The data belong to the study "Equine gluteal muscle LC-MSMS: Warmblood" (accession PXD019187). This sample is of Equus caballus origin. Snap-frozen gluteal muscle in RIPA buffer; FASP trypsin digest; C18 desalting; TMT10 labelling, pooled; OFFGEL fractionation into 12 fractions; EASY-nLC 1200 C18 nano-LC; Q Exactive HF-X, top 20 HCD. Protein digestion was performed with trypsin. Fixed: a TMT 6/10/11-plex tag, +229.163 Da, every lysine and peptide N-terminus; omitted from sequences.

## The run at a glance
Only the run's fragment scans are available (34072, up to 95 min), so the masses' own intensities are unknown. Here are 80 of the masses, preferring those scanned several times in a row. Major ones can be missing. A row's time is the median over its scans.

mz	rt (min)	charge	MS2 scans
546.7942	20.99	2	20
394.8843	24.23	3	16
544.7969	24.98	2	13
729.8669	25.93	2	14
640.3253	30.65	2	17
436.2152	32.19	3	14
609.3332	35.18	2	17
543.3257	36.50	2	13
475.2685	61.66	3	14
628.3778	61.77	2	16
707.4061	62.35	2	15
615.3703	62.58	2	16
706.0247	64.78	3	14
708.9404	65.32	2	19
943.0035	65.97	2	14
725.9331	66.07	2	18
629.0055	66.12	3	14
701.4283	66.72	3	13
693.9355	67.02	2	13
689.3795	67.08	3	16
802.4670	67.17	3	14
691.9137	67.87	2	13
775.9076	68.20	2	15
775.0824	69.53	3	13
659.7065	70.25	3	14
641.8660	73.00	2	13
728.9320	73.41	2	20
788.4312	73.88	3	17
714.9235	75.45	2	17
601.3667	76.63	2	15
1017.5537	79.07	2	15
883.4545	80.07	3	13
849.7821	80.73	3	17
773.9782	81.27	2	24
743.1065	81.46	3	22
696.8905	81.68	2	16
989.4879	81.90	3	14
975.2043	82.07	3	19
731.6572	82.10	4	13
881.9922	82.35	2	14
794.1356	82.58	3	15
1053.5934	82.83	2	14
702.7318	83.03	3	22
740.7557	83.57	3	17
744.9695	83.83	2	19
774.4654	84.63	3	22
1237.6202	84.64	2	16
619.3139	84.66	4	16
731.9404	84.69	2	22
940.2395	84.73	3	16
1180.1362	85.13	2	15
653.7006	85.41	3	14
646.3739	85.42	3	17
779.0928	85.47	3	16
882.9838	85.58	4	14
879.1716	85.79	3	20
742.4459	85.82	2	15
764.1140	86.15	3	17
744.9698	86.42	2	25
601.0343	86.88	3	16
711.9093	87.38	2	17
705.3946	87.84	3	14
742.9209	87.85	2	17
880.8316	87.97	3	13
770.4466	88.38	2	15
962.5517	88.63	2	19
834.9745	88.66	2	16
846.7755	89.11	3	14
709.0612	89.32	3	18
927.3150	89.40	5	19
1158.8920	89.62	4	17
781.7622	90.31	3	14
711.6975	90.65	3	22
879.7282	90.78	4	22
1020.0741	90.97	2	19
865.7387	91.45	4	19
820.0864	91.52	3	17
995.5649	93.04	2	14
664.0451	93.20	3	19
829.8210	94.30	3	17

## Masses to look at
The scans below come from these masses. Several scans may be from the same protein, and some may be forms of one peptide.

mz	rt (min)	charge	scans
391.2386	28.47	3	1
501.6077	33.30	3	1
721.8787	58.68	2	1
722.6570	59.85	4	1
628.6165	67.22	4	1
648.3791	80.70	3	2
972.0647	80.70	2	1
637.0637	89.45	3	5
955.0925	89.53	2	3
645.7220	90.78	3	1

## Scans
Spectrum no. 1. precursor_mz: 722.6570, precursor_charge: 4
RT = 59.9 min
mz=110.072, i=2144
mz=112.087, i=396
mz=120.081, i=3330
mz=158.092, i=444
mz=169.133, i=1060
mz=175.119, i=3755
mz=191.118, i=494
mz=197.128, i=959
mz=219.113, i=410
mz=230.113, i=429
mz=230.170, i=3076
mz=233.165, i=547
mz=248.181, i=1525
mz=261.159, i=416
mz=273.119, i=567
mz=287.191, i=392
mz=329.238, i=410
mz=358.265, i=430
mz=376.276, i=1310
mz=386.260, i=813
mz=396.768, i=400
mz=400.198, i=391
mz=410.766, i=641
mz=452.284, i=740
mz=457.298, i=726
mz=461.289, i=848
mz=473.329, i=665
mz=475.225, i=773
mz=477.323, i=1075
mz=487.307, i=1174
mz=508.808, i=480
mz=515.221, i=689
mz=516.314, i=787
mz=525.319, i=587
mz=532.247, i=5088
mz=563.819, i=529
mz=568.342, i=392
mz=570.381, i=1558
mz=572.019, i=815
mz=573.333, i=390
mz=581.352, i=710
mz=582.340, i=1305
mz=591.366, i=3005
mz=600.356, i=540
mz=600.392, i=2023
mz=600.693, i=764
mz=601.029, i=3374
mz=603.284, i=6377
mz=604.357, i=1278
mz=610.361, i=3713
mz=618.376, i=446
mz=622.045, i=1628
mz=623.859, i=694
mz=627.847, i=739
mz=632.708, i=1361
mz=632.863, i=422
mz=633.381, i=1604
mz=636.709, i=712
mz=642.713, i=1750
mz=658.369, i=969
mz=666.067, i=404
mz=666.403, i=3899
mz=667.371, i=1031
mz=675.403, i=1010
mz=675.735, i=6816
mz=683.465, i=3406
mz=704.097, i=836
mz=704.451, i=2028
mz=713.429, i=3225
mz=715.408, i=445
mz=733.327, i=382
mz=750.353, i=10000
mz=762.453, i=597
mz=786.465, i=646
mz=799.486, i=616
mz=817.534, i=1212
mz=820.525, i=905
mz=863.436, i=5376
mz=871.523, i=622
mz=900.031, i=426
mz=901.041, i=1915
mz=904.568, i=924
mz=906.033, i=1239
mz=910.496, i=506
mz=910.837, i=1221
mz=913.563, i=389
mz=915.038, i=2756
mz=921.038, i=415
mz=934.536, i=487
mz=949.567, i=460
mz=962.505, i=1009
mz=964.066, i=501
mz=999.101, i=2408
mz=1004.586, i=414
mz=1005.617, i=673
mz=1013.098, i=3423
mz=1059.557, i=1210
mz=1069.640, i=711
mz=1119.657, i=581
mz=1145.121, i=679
First choice: GVTIPYRPKPSSSPVIFAGGQDR, probability 99%
Peak annotations:
175.12: y1
475.23: y4
532.25: y5
603.28: y6
750.35: y7
863.44: y8
962.51: y9
1059.56: y10
287.19: b1
386.26: b2
487.31: b3
600.39: b4
508.81: b7 2+
871.52: b12 2+
581.35: b12 3+
915.04: b13 2+
610.36: b13 3+
642.71: b14 3+
1013.10: b15 2+
675.74: b15 3+
1069.64: b16 2+
713.43: b16 3+
762.45: b17 3+
158.09: y1-NH3
273.12: y2-NH3
400.20: y3-H2O
515.22: y5-NH3
733.33: y7-NH3
906.03: b13-H2O 2+
1004.59: b15-NH3 2+
358.27: a2
169.13: PV-CO internal
191.12: FA-CO internal
197.13: PV internal
219.11: FA internal
233.17: IF-CO internal
261.16: IF internal
112.09: immonium R-NH3
120.08: immonium F
230.17: intact tag
Probably mixed in: VQLLHTQNTSLINTK, charge 3, m/z 723.43; its peaks: y1 376.28, b2 457.30, y2 477.32, b3 570.38, y3 591.37, b4 683.47, y4 704.45, y5 817.53, b5 820.53, y6 904.57, y7 1005.62, y8 1119.66

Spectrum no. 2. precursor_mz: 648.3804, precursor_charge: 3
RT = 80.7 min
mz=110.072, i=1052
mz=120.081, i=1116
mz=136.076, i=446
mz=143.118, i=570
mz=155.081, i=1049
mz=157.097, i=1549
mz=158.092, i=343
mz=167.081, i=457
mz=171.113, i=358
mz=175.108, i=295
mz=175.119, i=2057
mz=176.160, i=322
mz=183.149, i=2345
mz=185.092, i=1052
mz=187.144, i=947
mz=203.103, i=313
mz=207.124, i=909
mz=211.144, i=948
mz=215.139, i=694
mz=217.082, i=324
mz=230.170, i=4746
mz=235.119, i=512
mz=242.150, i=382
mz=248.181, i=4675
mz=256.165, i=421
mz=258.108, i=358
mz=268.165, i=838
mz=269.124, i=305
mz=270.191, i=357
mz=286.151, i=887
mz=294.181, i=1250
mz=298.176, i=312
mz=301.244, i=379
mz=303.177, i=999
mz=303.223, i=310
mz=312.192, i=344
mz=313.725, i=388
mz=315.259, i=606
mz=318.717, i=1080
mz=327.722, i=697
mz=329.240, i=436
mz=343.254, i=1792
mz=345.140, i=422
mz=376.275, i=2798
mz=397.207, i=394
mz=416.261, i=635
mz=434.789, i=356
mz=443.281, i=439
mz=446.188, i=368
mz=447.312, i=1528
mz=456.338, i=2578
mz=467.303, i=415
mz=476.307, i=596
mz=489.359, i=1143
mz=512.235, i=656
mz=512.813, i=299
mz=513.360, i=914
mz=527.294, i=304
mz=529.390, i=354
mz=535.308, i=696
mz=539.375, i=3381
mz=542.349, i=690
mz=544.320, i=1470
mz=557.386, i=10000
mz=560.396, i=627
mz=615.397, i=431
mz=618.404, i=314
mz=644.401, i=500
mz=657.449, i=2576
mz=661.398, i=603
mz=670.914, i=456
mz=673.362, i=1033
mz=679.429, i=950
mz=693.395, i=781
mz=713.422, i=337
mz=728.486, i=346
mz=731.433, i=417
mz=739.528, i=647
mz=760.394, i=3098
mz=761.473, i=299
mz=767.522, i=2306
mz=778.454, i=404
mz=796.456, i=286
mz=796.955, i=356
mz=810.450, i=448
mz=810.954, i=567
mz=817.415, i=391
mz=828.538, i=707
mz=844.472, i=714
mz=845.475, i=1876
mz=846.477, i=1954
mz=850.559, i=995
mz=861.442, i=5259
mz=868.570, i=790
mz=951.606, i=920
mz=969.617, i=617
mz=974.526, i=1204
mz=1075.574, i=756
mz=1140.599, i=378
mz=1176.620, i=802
First choice: LLTPITTLTSEQIQR, probability 99%
Peak annotations:
175.12: y1
303.18: y2
416.26: y3
544.32: y4
673.36: y5
760.39: y6
861.44: y7
974.53: y8
1075.57: y9
1176.62: y10
343.25: b1
456.34: b2
557.39: b3
767.52: b5
868.57: b6
969.62: b7
158.09: y1-NH3
286.15: y2-NH3
527.29: y4-NH3
539.38: b3-H2O
850.56: b6-H2O
951.61: b7-H2O
315.26: a1
529.39: a3
739.53: a5
175.11: TT-CO internal
183.15: PI-CO internal
185.09: TT-H2O internal
187.14: LT-CO internal
203.10: TT internal
211.14: PI internal
215.14: LT internal
217.08: SE internal
242.15: QI internal
258.11: EQ internal
294.18: LTP-H2O internal
312.19: LTP internal
345.14: SEQ internal
446.19: TSEQ internal
230.17: intact tag

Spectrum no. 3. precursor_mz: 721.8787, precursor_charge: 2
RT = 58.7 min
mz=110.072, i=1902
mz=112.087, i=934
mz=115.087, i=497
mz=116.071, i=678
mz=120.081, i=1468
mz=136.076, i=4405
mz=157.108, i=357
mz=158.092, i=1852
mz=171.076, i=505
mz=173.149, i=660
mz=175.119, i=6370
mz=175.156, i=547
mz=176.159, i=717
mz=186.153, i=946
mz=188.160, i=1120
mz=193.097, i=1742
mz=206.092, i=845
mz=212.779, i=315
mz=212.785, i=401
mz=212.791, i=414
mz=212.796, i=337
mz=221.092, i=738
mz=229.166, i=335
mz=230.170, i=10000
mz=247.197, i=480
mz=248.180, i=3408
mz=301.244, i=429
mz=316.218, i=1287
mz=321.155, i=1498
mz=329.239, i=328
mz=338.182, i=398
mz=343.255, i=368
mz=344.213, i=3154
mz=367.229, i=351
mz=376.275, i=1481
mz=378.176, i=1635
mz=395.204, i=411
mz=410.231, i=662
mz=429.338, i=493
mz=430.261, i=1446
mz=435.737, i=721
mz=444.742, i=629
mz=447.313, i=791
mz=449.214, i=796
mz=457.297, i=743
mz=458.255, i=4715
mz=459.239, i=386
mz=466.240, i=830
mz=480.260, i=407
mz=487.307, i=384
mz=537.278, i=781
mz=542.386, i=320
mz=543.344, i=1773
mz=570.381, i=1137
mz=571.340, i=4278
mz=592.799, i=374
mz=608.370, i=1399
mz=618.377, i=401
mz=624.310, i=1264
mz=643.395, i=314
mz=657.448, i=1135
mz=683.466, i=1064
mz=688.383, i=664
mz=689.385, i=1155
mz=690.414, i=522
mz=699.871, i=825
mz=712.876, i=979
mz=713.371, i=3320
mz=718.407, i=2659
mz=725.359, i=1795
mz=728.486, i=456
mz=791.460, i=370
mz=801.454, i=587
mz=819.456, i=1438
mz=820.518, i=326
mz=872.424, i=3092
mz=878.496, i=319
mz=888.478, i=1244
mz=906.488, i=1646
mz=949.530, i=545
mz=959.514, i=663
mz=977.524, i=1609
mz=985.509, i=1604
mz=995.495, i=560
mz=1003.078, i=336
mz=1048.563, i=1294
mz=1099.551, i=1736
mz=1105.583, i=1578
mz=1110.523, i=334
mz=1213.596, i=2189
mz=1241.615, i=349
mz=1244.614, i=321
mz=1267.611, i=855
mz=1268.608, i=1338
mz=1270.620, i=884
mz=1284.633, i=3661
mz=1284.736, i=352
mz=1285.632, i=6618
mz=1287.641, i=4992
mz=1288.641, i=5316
First choice: NNLFTSAAGYR, probability 99%
Peak annotations:
175.12: y1
338.18: y2
395.20: y3
466.24: y4
537.28: y5
624.31: y6
725.36: y7
872.42: y8
985.51: y9
1099.55: y10
344.21: b1
458.26: b2
571.34: b3
718.41: b4
819.46: b5
906.49: b6
977.52: b7
1048.56: b8
1105.58: b9
157.11: y1-H2O
158.09: y1-NH3
321.16: y2-NH3
378.18: y3-NH3
449.21: y4-NH3
888.48: b6-H2O
959.51: b7-H2O
316.22: a1
430.26: a2
543.34: a3
690.41: a4
791.46: a5
878.50: a6
949.53: a7
712.88: precursor-H2O 2+
713.37: precursor-NH3 2+
193.10: GY-CO internal
221.09: GY internal
112.09: immonium R-NH3
120.08: immonium F
136.08: immonium Y
230.17: intact tag

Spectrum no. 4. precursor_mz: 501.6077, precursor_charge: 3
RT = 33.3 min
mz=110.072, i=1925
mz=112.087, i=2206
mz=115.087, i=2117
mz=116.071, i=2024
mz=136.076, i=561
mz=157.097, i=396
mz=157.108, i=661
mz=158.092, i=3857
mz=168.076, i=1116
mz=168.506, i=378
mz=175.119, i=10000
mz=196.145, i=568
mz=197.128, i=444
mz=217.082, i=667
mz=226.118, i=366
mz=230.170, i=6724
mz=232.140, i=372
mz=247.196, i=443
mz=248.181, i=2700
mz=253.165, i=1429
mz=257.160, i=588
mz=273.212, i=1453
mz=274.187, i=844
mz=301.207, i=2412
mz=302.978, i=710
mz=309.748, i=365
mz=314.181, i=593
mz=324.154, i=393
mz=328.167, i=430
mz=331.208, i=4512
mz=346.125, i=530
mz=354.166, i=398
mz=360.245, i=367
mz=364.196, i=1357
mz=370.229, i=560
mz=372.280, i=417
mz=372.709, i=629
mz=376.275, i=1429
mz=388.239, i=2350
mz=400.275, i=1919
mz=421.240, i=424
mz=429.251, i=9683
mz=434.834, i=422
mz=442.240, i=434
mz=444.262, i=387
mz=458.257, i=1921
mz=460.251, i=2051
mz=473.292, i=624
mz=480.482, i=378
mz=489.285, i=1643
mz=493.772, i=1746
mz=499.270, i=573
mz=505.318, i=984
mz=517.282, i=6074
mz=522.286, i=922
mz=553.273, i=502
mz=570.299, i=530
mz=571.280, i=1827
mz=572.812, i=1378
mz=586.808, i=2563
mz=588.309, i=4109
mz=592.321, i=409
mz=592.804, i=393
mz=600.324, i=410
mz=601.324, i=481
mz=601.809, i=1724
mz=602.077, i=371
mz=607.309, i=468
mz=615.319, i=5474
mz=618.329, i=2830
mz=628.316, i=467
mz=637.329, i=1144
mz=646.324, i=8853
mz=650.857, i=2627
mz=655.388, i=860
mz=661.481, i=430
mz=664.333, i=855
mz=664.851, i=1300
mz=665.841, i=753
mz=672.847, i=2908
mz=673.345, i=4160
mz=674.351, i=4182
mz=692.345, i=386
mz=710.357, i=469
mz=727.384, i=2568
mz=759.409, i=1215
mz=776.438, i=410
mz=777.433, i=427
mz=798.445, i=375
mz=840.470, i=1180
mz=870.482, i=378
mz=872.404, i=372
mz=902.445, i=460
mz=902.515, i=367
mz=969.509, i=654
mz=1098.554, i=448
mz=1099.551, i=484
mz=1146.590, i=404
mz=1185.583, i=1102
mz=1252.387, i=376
First choice: ASEELRQEGVR, probability 99%
Peak annotations:
175.12: y1
274.19: y2
331.21: y3
460.25: y4
588.31: y5
372.71: y6 2+
429.25: y7 2+
493.77: y8 2+
601.81: y10 2+
301.21: b1
388.24: b2
517.28: b3
646.32: b4
759.41: b5
458.26: b6 2+
522.29: b7 2+
586.81: b8 2+
615.32: b9 2+
664.85: b10 2+
157.11: y1-H2O
158.09: y1-NH3
257.16: y2-NH3
314.18: y3-NH3
442.24: y4-H2O
570.30: y5-H2O
571.28: y5-NH3
727.38: y6-NH3
364.20: y6-NH3 2+
840.47: y7-NH3
969.51: y8-NH3
1098.55: y9-NH3
1185.58: y10-NH3
592.80: y10-H2O 2+
370.23: b2-H2O
499.27: b3-H2O
628.32: b4-H2O
273.21: a1
360.25: a2
489.29: a3
618.33: a4
157.10: GV internal
217.08: SE internal
346.13: SEE internal
112.09: immonium R-NH3
230.17: intact tag
1099.55: y9-NH3 isotope

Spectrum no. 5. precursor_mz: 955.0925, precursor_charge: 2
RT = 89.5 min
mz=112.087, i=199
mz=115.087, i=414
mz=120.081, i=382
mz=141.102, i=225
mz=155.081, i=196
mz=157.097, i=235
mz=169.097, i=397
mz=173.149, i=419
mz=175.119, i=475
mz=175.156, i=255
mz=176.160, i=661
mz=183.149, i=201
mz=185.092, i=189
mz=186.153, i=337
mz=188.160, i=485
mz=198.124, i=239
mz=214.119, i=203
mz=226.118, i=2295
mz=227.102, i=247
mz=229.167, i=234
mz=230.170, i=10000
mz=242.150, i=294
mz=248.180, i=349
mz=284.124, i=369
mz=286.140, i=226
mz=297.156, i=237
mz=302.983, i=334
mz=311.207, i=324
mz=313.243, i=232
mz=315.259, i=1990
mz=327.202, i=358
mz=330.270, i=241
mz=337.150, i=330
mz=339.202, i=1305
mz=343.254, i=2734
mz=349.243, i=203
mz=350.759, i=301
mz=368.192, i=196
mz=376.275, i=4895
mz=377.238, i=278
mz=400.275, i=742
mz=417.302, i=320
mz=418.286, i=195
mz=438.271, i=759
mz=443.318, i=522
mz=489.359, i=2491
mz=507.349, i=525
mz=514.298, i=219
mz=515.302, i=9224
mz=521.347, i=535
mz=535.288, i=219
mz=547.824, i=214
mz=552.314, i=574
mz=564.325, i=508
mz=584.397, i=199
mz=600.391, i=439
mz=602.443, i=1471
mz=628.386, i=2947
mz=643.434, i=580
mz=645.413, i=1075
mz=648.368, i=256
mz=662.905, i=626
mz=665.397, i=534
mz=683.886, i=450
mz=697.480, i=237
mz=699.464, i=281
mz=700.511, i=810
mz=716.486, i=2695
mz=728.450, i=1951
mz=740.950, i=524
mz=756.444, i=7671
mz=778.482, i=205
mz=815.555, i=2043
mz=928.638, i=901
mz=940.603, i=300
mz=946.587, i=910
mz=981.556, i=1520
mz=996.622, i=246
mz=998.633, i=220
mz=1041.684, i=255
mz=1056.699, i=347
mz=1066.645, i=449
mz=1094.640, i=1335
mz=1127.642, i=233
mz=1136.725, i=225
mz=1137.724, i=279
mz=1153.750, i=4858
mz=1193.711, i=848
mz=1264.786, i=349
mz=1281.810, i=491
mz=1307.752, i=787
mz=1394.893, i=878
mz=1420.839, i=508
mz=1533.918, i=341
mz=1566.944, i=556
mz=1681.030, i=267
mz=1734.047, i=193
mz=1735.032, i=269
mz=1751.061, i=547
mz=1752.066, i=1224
First choice: IGDLQPQIVNLLK, probability 99%
Peak annotations:
376.28: y1
489.36: y2
602.44: y3
716.49: y4
815.56: y5
928.64: y6
1056.70: y7
1153.75: y8
1281.81: y9
1394.89: y10
1566.94: y12
343.25: b1
400.28: b2
515.30: b3
628.39: b4
756.44: b5
981.56: b7
1094.64: b8
1193.71: b9
1307.75: b10
1420.84: b11
1533.92: b12
699.46: y4-NH3
1136.73: y8-NH3
1264.79: y9-NH3
315.26: a1
600.39: a4
728.45: a5
1066.65: a8
946.59: precursor-NH3 2+
198.12: QP-CO internal
214.12: VN internal
226.12: QP internal
242.15: LQ internal
286.14: GDL internal
327.20: IVN internal
339.20: LQP internal
438.27: PQIV internal
552.31: PQIVN internal
665.40: PQIVNL internal
230.17: intact tag
1137.72: y8-NH3 isotope

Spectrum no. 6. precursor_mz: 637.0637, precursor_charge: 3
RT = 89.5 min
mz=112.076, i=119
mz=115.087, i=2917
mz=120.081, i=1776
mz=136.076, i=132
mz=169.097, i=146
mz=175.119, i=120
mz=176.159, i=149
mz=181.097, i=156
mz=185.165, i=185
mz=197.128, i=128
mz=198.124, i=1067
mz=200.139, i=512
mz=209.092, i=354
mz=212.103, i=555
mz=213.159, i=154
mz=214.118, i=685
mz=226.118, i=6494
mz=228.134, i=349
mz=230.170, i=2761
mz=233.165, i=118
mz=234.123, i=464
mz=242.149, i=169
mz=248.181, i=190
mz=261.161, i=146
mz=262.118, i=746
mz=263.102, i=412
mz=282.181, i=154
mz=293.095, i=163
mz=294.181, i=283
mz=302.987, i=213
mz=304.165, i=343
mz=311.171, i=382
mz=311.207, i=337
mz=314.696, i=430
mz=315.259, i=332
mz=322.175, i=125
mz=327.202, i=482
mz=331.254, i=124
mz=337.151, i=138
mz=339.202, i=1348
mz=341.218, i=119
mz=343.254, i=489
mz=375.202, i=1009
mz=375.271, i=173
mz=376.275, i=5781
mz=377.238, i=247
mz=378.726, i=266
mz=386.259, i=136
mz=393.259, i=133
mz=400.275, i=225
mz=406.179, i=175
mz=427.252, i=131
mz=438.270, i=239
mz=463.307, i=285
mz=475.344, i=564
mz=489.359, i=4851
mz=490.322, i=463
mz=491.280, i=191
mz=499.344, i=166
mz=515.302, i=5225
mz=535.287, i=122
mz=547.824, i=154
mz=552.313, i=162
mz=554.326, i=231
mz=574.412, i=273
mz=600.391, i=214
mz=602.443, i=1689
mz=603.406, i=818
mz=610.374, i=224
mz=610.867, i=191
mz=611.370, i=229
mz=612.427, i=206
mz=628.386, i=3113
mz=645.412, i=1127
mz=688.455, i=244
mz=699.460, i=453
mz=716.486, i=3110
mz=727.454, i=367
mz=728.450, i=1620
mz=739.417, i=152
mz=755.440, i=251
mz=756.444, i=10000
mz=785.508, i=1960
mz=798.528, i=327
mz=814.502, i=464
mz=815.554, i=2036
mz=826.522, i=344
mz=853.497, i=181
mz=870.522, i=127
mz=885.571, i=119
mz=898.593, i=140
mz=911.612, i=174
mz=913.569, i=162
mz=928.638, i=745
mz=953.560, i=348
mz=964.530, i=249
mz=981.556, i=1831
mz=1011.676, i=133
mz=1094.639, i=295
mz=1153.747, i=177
The same neutral mass as scan 5, at another charge and at about the same time. The peaks in common include that scan's b8, y1, y2, y3, y4, y5, y6 and y8.
First choice: IGDLQPQIVNLLK, probability 99%
Peak annotations:
376.28: y1
489.36: y2
602.44: y3
716.49: y4
815.55: y5
928.64: y6
1153.75: y8
343.25: b1
400.28: b2
515.30: b3
628.39: b4
756.44: b5
853.50: b6
981.56: b7
1094.64: b8
699.46: y4-NH3
798.53: y5-NH3
911.61: y6-NH3
610.37: b4-H2O
739.42: b5-NH3
964.53: b7-NH3
315.26: a1
600.39: a4
728.45: a5
953.56: a7
185.17: IV-CO internal
198.12: QP-CO internal
200.14: NL-CO internal
213.16: IV internal
214.12: VN internal
226.12: QP internal
228.13: NL internal
242.15: LQ internal
327.20: IVN internal
339.20: LQP internal
341.22: QIV internal
438.27: PQIV internal
552.31: PQIVN internal
230.17: intact tag

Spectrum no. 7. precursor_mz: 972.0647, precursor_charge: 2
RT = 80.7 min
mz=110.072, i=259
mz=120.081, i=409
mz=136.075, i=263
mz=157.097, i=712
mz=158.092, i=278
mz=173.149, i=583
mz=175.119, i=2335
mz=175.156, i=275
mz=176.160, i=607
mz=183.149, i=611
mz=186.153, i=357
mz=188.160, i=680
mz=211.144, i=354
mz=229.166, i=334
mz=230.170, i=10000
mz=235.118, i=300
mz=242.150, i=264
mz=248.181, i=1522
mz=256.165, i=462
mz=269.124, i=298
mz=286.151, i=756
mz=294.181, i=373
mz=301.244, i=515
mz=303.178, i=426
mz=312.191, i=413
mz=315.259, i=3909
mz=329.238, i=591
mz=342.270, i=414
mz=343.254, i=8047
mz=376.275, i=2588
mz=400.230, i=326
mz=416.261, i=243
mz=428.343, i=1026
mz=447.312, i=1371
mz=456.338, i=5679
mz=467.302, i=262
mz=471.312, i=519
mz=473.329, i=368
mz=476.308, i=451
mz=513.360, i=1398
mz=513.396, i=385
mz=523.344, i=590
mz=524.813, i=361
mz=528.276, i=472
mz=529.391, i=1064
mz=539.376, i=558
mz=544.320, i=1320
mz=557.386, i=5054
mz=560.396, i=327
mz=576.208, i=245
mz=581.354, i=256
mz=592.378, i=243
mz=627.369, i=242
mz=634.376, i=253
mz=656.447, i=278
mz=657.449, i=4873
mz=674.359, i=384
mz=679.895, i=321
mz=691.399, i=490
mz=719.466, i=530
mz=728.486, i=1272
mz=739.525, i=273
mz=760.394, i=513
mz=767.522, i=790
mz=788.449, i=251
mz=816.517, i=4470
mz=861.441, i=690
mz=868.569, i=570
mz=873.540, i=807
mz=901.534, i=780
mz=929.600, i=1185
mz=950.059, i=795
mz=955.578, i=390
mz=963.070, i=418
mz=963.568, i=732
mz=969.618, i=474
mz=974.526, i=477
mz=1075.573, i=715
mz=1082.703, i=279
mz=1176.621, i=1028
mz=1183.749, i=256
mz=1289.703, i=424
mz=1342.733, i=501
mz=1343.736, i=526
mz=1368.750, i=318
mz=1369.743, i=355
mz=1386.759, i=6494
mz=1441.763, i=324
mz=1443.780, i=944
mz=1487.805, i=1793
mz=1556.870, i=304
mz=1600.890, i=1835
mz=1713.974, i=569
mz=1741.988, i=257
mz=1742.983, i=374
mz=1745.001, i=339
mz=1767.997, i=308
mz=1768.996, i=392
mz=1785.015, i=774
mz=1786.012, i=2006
The same neutral mass as scan 2, in a different charge state and at about the same time. The peaks in common include scan 2's y2, y3, y4, y6, y7, y8, y9 and y10.
First choice: LLTPITTLTSEQIQR, probability 99%
Peak annotations:
175.12: y1
303.18: y2
416.26: y3
544.32: y4
760.39: y6
861.44: y7
974.53: y8
1075.57: y9
1176.62: y10
1289.70: y11
1386.76: y12
1487.81: y13
1600.89: y14
343.25: b1
456.34: b2
557.39: b3
767.52: b5
868.57: b6
969.62: b7
1082.70: b8
1183.75: b9
158.09: y1-NH3
286.15: y2-NH3
1368.75: y12-H2O
1369.74: y12-NH3
539.38: b3-H2O
315.26: a1
428.34: a2
529.39: a3
739.53: a5
963.07: precursor-H2O 2+
183.15: PI-CO internal
211.14: PI internal
242.15: QI internal
294.18: LTP-H2O internal
312.19: LTP internal
627.37: PITTLT internal
230.17: intact tag
963.57: precursor-H2O 2+ isotope

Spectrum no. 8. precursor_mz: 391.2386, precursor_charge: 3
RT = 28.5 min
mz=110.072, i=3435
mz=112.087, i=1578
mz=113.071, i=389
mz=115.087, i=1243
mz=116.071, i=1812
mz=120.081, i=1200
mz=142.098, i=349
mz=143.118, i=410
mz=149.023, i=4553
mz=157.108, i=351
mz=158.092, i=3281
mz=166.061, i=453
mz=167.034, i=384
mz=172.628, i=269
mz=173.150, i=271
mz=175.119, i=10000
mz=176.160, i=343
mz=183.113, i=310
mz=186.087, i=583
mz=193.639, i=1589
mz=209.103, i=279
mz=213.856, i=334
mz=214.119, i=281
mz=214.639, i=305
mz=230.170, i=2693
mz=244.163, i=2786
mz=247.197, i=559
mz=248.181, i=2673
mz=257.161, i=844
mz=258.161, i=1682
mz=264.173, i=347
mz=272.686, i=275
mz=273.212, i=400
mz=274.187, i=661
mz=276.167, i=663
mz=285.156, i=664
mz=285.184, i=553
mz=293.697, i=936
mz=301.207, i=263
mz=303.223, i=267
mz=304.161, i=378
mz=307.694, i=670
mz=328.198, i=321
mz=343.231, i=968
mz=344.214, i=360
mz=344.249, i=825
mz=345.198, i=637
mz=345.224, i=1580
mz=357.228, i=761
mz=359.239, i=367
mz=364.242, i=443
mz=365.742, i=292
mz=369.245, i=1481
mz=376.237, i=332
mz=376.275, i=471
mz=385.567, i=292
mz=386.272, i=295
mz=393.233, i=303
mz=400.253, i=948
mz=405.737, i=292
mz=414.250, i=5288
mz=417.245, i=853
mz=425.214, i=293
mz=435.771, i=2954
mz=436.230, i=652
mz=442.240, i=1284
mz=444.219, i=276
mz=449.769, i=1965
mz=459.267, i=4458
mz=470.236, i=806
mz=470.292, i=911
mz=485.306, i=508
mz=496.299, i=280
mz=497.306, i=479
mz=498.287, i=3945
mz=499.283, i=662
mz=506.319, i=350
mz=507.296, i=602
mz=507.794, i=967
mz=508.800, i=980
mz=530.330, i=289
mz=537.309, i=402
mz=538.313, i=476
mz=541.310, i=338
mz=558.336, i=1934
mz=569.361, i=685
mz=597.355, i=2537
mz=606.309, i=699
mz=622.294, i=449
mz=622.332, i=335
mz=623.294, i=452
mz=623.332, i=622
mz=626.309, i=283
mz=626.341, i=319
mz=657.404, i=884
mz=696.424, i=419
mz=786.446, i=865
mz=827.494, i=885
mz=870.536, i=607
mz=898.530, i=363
First choice: REVVNAVR, probability 99%
Peak annotations:
175.12: y1
274.19: y2
345.22: y3
459.27: y4
558.34: y5
657.40: y6
786.45: y7
386.27: b1
193.64: b1 2+
258.16: b2 2+
307.69: b3 2+
357.23: b4 2+
827.49: b5
414.25: b5 2+
898.53: b6
449.77: b6 2+
157.11: y1-H2O
158.09: y1-NH3
257.16: y2-NH3
328.20: y3-NH3
442.24: y4-NH3
541.31: y5-NH3
497.31: b2-H2O
498.29: b2-NH3
597.36: b3-NH3
696.42: b4-NH3
405.74: b5-NH3 2+
870.54: a6
385.57: precursor-NH3 3+
186.09: NA internal
214.12: VN internal
285.16: VNA internal
112.09: immonium R-NH3
230.17: intact tag

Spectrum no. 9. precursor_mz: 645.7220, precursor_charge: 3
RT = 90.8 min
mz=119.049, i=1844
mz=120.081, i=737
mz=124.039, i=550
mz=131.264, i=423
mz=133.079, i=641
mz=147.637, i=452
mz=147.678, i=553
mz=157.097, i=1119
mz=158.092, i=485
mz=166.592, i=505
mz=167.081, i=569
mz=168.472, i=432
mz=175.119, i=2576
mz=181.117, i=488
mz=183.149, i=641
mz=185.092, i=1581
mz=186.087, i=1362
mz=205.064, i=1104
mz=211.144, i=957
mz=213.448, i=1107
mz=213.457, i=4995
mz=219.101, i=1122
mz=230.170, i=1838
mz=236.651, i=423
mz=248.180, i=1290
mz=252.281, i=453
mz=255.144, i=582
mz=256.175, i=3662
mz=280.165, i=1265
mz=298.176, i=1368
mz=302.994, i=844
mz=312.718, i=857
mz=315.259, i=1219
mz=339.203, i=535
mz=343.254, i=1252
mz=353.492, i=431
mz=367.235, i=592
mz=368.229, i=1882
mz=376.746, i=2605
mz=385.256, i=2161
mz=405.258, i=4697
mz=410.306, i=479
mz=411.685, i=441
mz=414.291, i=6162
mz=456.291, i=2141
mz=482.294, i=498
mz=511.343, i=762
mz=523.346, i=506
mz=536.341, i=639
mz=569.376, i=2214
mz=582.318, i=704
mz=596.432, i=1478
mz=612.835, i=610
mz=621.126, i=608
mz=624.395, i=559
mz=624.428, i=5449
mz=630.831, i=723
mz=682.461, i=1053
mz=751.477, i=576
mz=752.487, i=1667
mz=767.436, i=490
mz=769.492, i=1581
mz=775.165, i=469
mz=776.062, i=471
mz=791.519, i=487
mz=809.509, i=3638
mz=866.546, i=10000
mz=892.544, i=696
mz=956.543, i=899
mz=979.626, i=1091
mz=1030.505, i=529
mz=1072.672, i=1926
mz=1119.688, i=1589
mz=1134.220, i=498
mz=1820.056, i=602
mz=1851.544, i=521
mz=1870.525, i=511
First choice: IAPLQGM(ox)LPSLLAPLR, probability 99%
Peak annotations:
175.12: y1
385.26: y3
456.29: y4
569.38: y5
682.46: y6
769.49: y7
866.55: y8
979.63: y9
343.25: b1
414.29: b2
511.34: b3
624.43: b4
752.49: b5
809.51: b6
956.54: b7
158.09: y1-NH3
368.23: y3-NH3
751.48: y7-H2O
1119.69: y11-CH4SO
892.54: b7-CH4SO
315.26: a1
596.43: a4
624.40: precursor-CH4SO 3+
157.10: PS-CO internal
167.08: PS-H2O internal
183.15: PL-CO internal
185.09: PS internal
186.09: QG internal
205.06: GM(ox) internal
211.14: PL internal
280.17: LPS-H2O internal
298.18: LPS internal
339.20: PLQ internal
482.29: PSLLA internal
230.17: intact tag

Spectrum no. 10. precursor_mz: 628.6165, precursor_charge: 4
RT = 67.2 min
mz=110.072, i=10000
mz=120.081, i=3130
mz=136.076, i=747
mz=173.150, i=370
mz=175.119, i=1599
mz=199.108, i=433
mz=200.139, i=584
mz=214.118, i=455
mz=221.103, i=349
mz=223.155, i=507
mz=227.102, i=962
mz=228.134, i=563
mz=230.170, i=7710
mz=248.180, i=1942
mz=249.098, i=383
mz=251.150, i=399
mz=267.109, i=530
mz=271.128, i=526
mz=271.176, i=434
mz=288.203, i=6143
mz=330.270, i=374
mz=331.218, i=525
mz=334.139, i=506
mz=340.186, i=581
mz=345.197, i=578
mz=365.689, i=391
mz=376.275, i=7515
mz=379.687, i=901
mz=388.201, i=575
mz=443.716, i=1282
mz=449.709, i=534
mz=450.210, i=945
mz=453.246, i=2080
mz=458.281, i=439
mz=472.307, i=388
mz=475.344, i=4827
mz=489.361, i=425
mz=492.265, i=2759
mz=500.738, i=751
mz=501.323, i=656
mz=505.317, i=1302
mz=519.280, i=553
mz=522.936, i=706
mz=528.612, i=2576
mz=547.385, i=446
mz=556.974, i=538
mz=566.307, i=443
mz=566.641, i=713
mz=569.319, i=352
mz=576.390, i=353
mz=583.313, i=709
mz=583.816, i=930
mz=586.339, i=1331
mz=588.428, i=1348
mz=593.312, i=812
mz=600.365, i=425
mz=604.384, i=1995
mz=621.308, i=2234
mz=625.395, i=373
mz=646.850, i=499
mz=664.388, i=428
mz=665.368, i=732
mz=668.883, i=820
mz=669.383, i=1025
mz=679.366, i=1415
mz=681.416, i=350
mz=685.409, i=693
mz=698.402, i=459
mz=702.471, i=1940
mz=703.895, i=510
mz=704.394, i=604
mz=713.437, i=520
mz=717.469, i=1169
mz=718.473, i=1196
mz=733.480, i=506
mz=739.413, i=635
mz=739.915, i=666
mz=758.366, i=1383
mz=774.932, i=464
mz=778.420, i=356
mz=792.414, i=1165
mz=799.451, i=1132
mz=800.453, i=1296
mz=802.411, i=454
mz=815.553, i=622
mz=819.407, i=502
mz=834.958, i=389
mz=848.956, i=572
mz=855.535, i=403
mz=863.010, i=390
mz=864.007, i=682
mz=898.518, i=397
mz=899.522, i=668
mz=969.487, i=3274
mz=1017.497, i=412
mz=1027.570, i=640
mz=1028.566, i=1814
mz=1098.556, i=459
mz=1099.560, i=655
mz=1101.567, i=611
First choice: FDEHQNKPEILNLVK, probability 99%
Peak annotations:
376.28: y1
475.34: y2
588.43: y3
702.47: y4
815.55: y5
492.27: b2
621.31: b3
758.37: b4
379.69: b4 2+
443.72: b5 2+
500.74: b6 2+
679.37: b7 2+
453.25: b7 3+
792.41: b9 2+
528.61: b9 3+
848.96: b10 2+
566.31: b10 3+
593.31: a3
199.11: PE-CO internal
200.14: LN-CO internal
227.10: PE internal
228.13: LN internal
249.10: EH-H2O internal
267.11: EH internal
340.19: PEI internal
472.31: NK internal
600.37: QNK internal
698.40: NKPE internal
110.07: immonium H
120.08: immonium F
230.17: intact tag
566.64: b10 3+ isotope

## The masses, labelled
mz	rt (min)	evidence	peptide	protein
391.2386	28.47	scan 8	REVVNAVR	COL6A3
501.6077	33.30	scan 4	ASEELRQEGVR	COL6A3
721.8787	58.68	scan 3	NNLFTSAAGYR	COL6A3
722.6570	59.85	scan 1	GVTIPYRPKPSSSPVIFAGGQDR	a variant or close relative of PCBP1
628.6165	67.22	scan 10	FDEHQNKPEILNLVK	COL6A3
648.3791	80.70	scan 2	LLTPITTLTSEQIQR	COL6A3
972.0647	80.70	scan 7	LLTPITTLTSEQIQR	COL6A3
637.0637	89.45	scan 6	IGDLQPQIVNLLK	COL6A3
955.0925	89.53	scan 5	IGDLQPQIVNLLK	COL6A3
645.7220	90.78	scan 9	IAPLQGM(ox)LPSLLAPLR	COL6A3

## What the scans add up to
- Scans 2, 3, 4, 5, 6, 7, 8, 9 and 10: 7 peptides of Collagen alpha-3(VI) chain (COL6A3, A0A5F5PTP6). These scans cover residues 612-619, 640-650, 716-731, 996-1010, 1108-1120, 1510-1524 and 2071-2081 of its 3273 residues.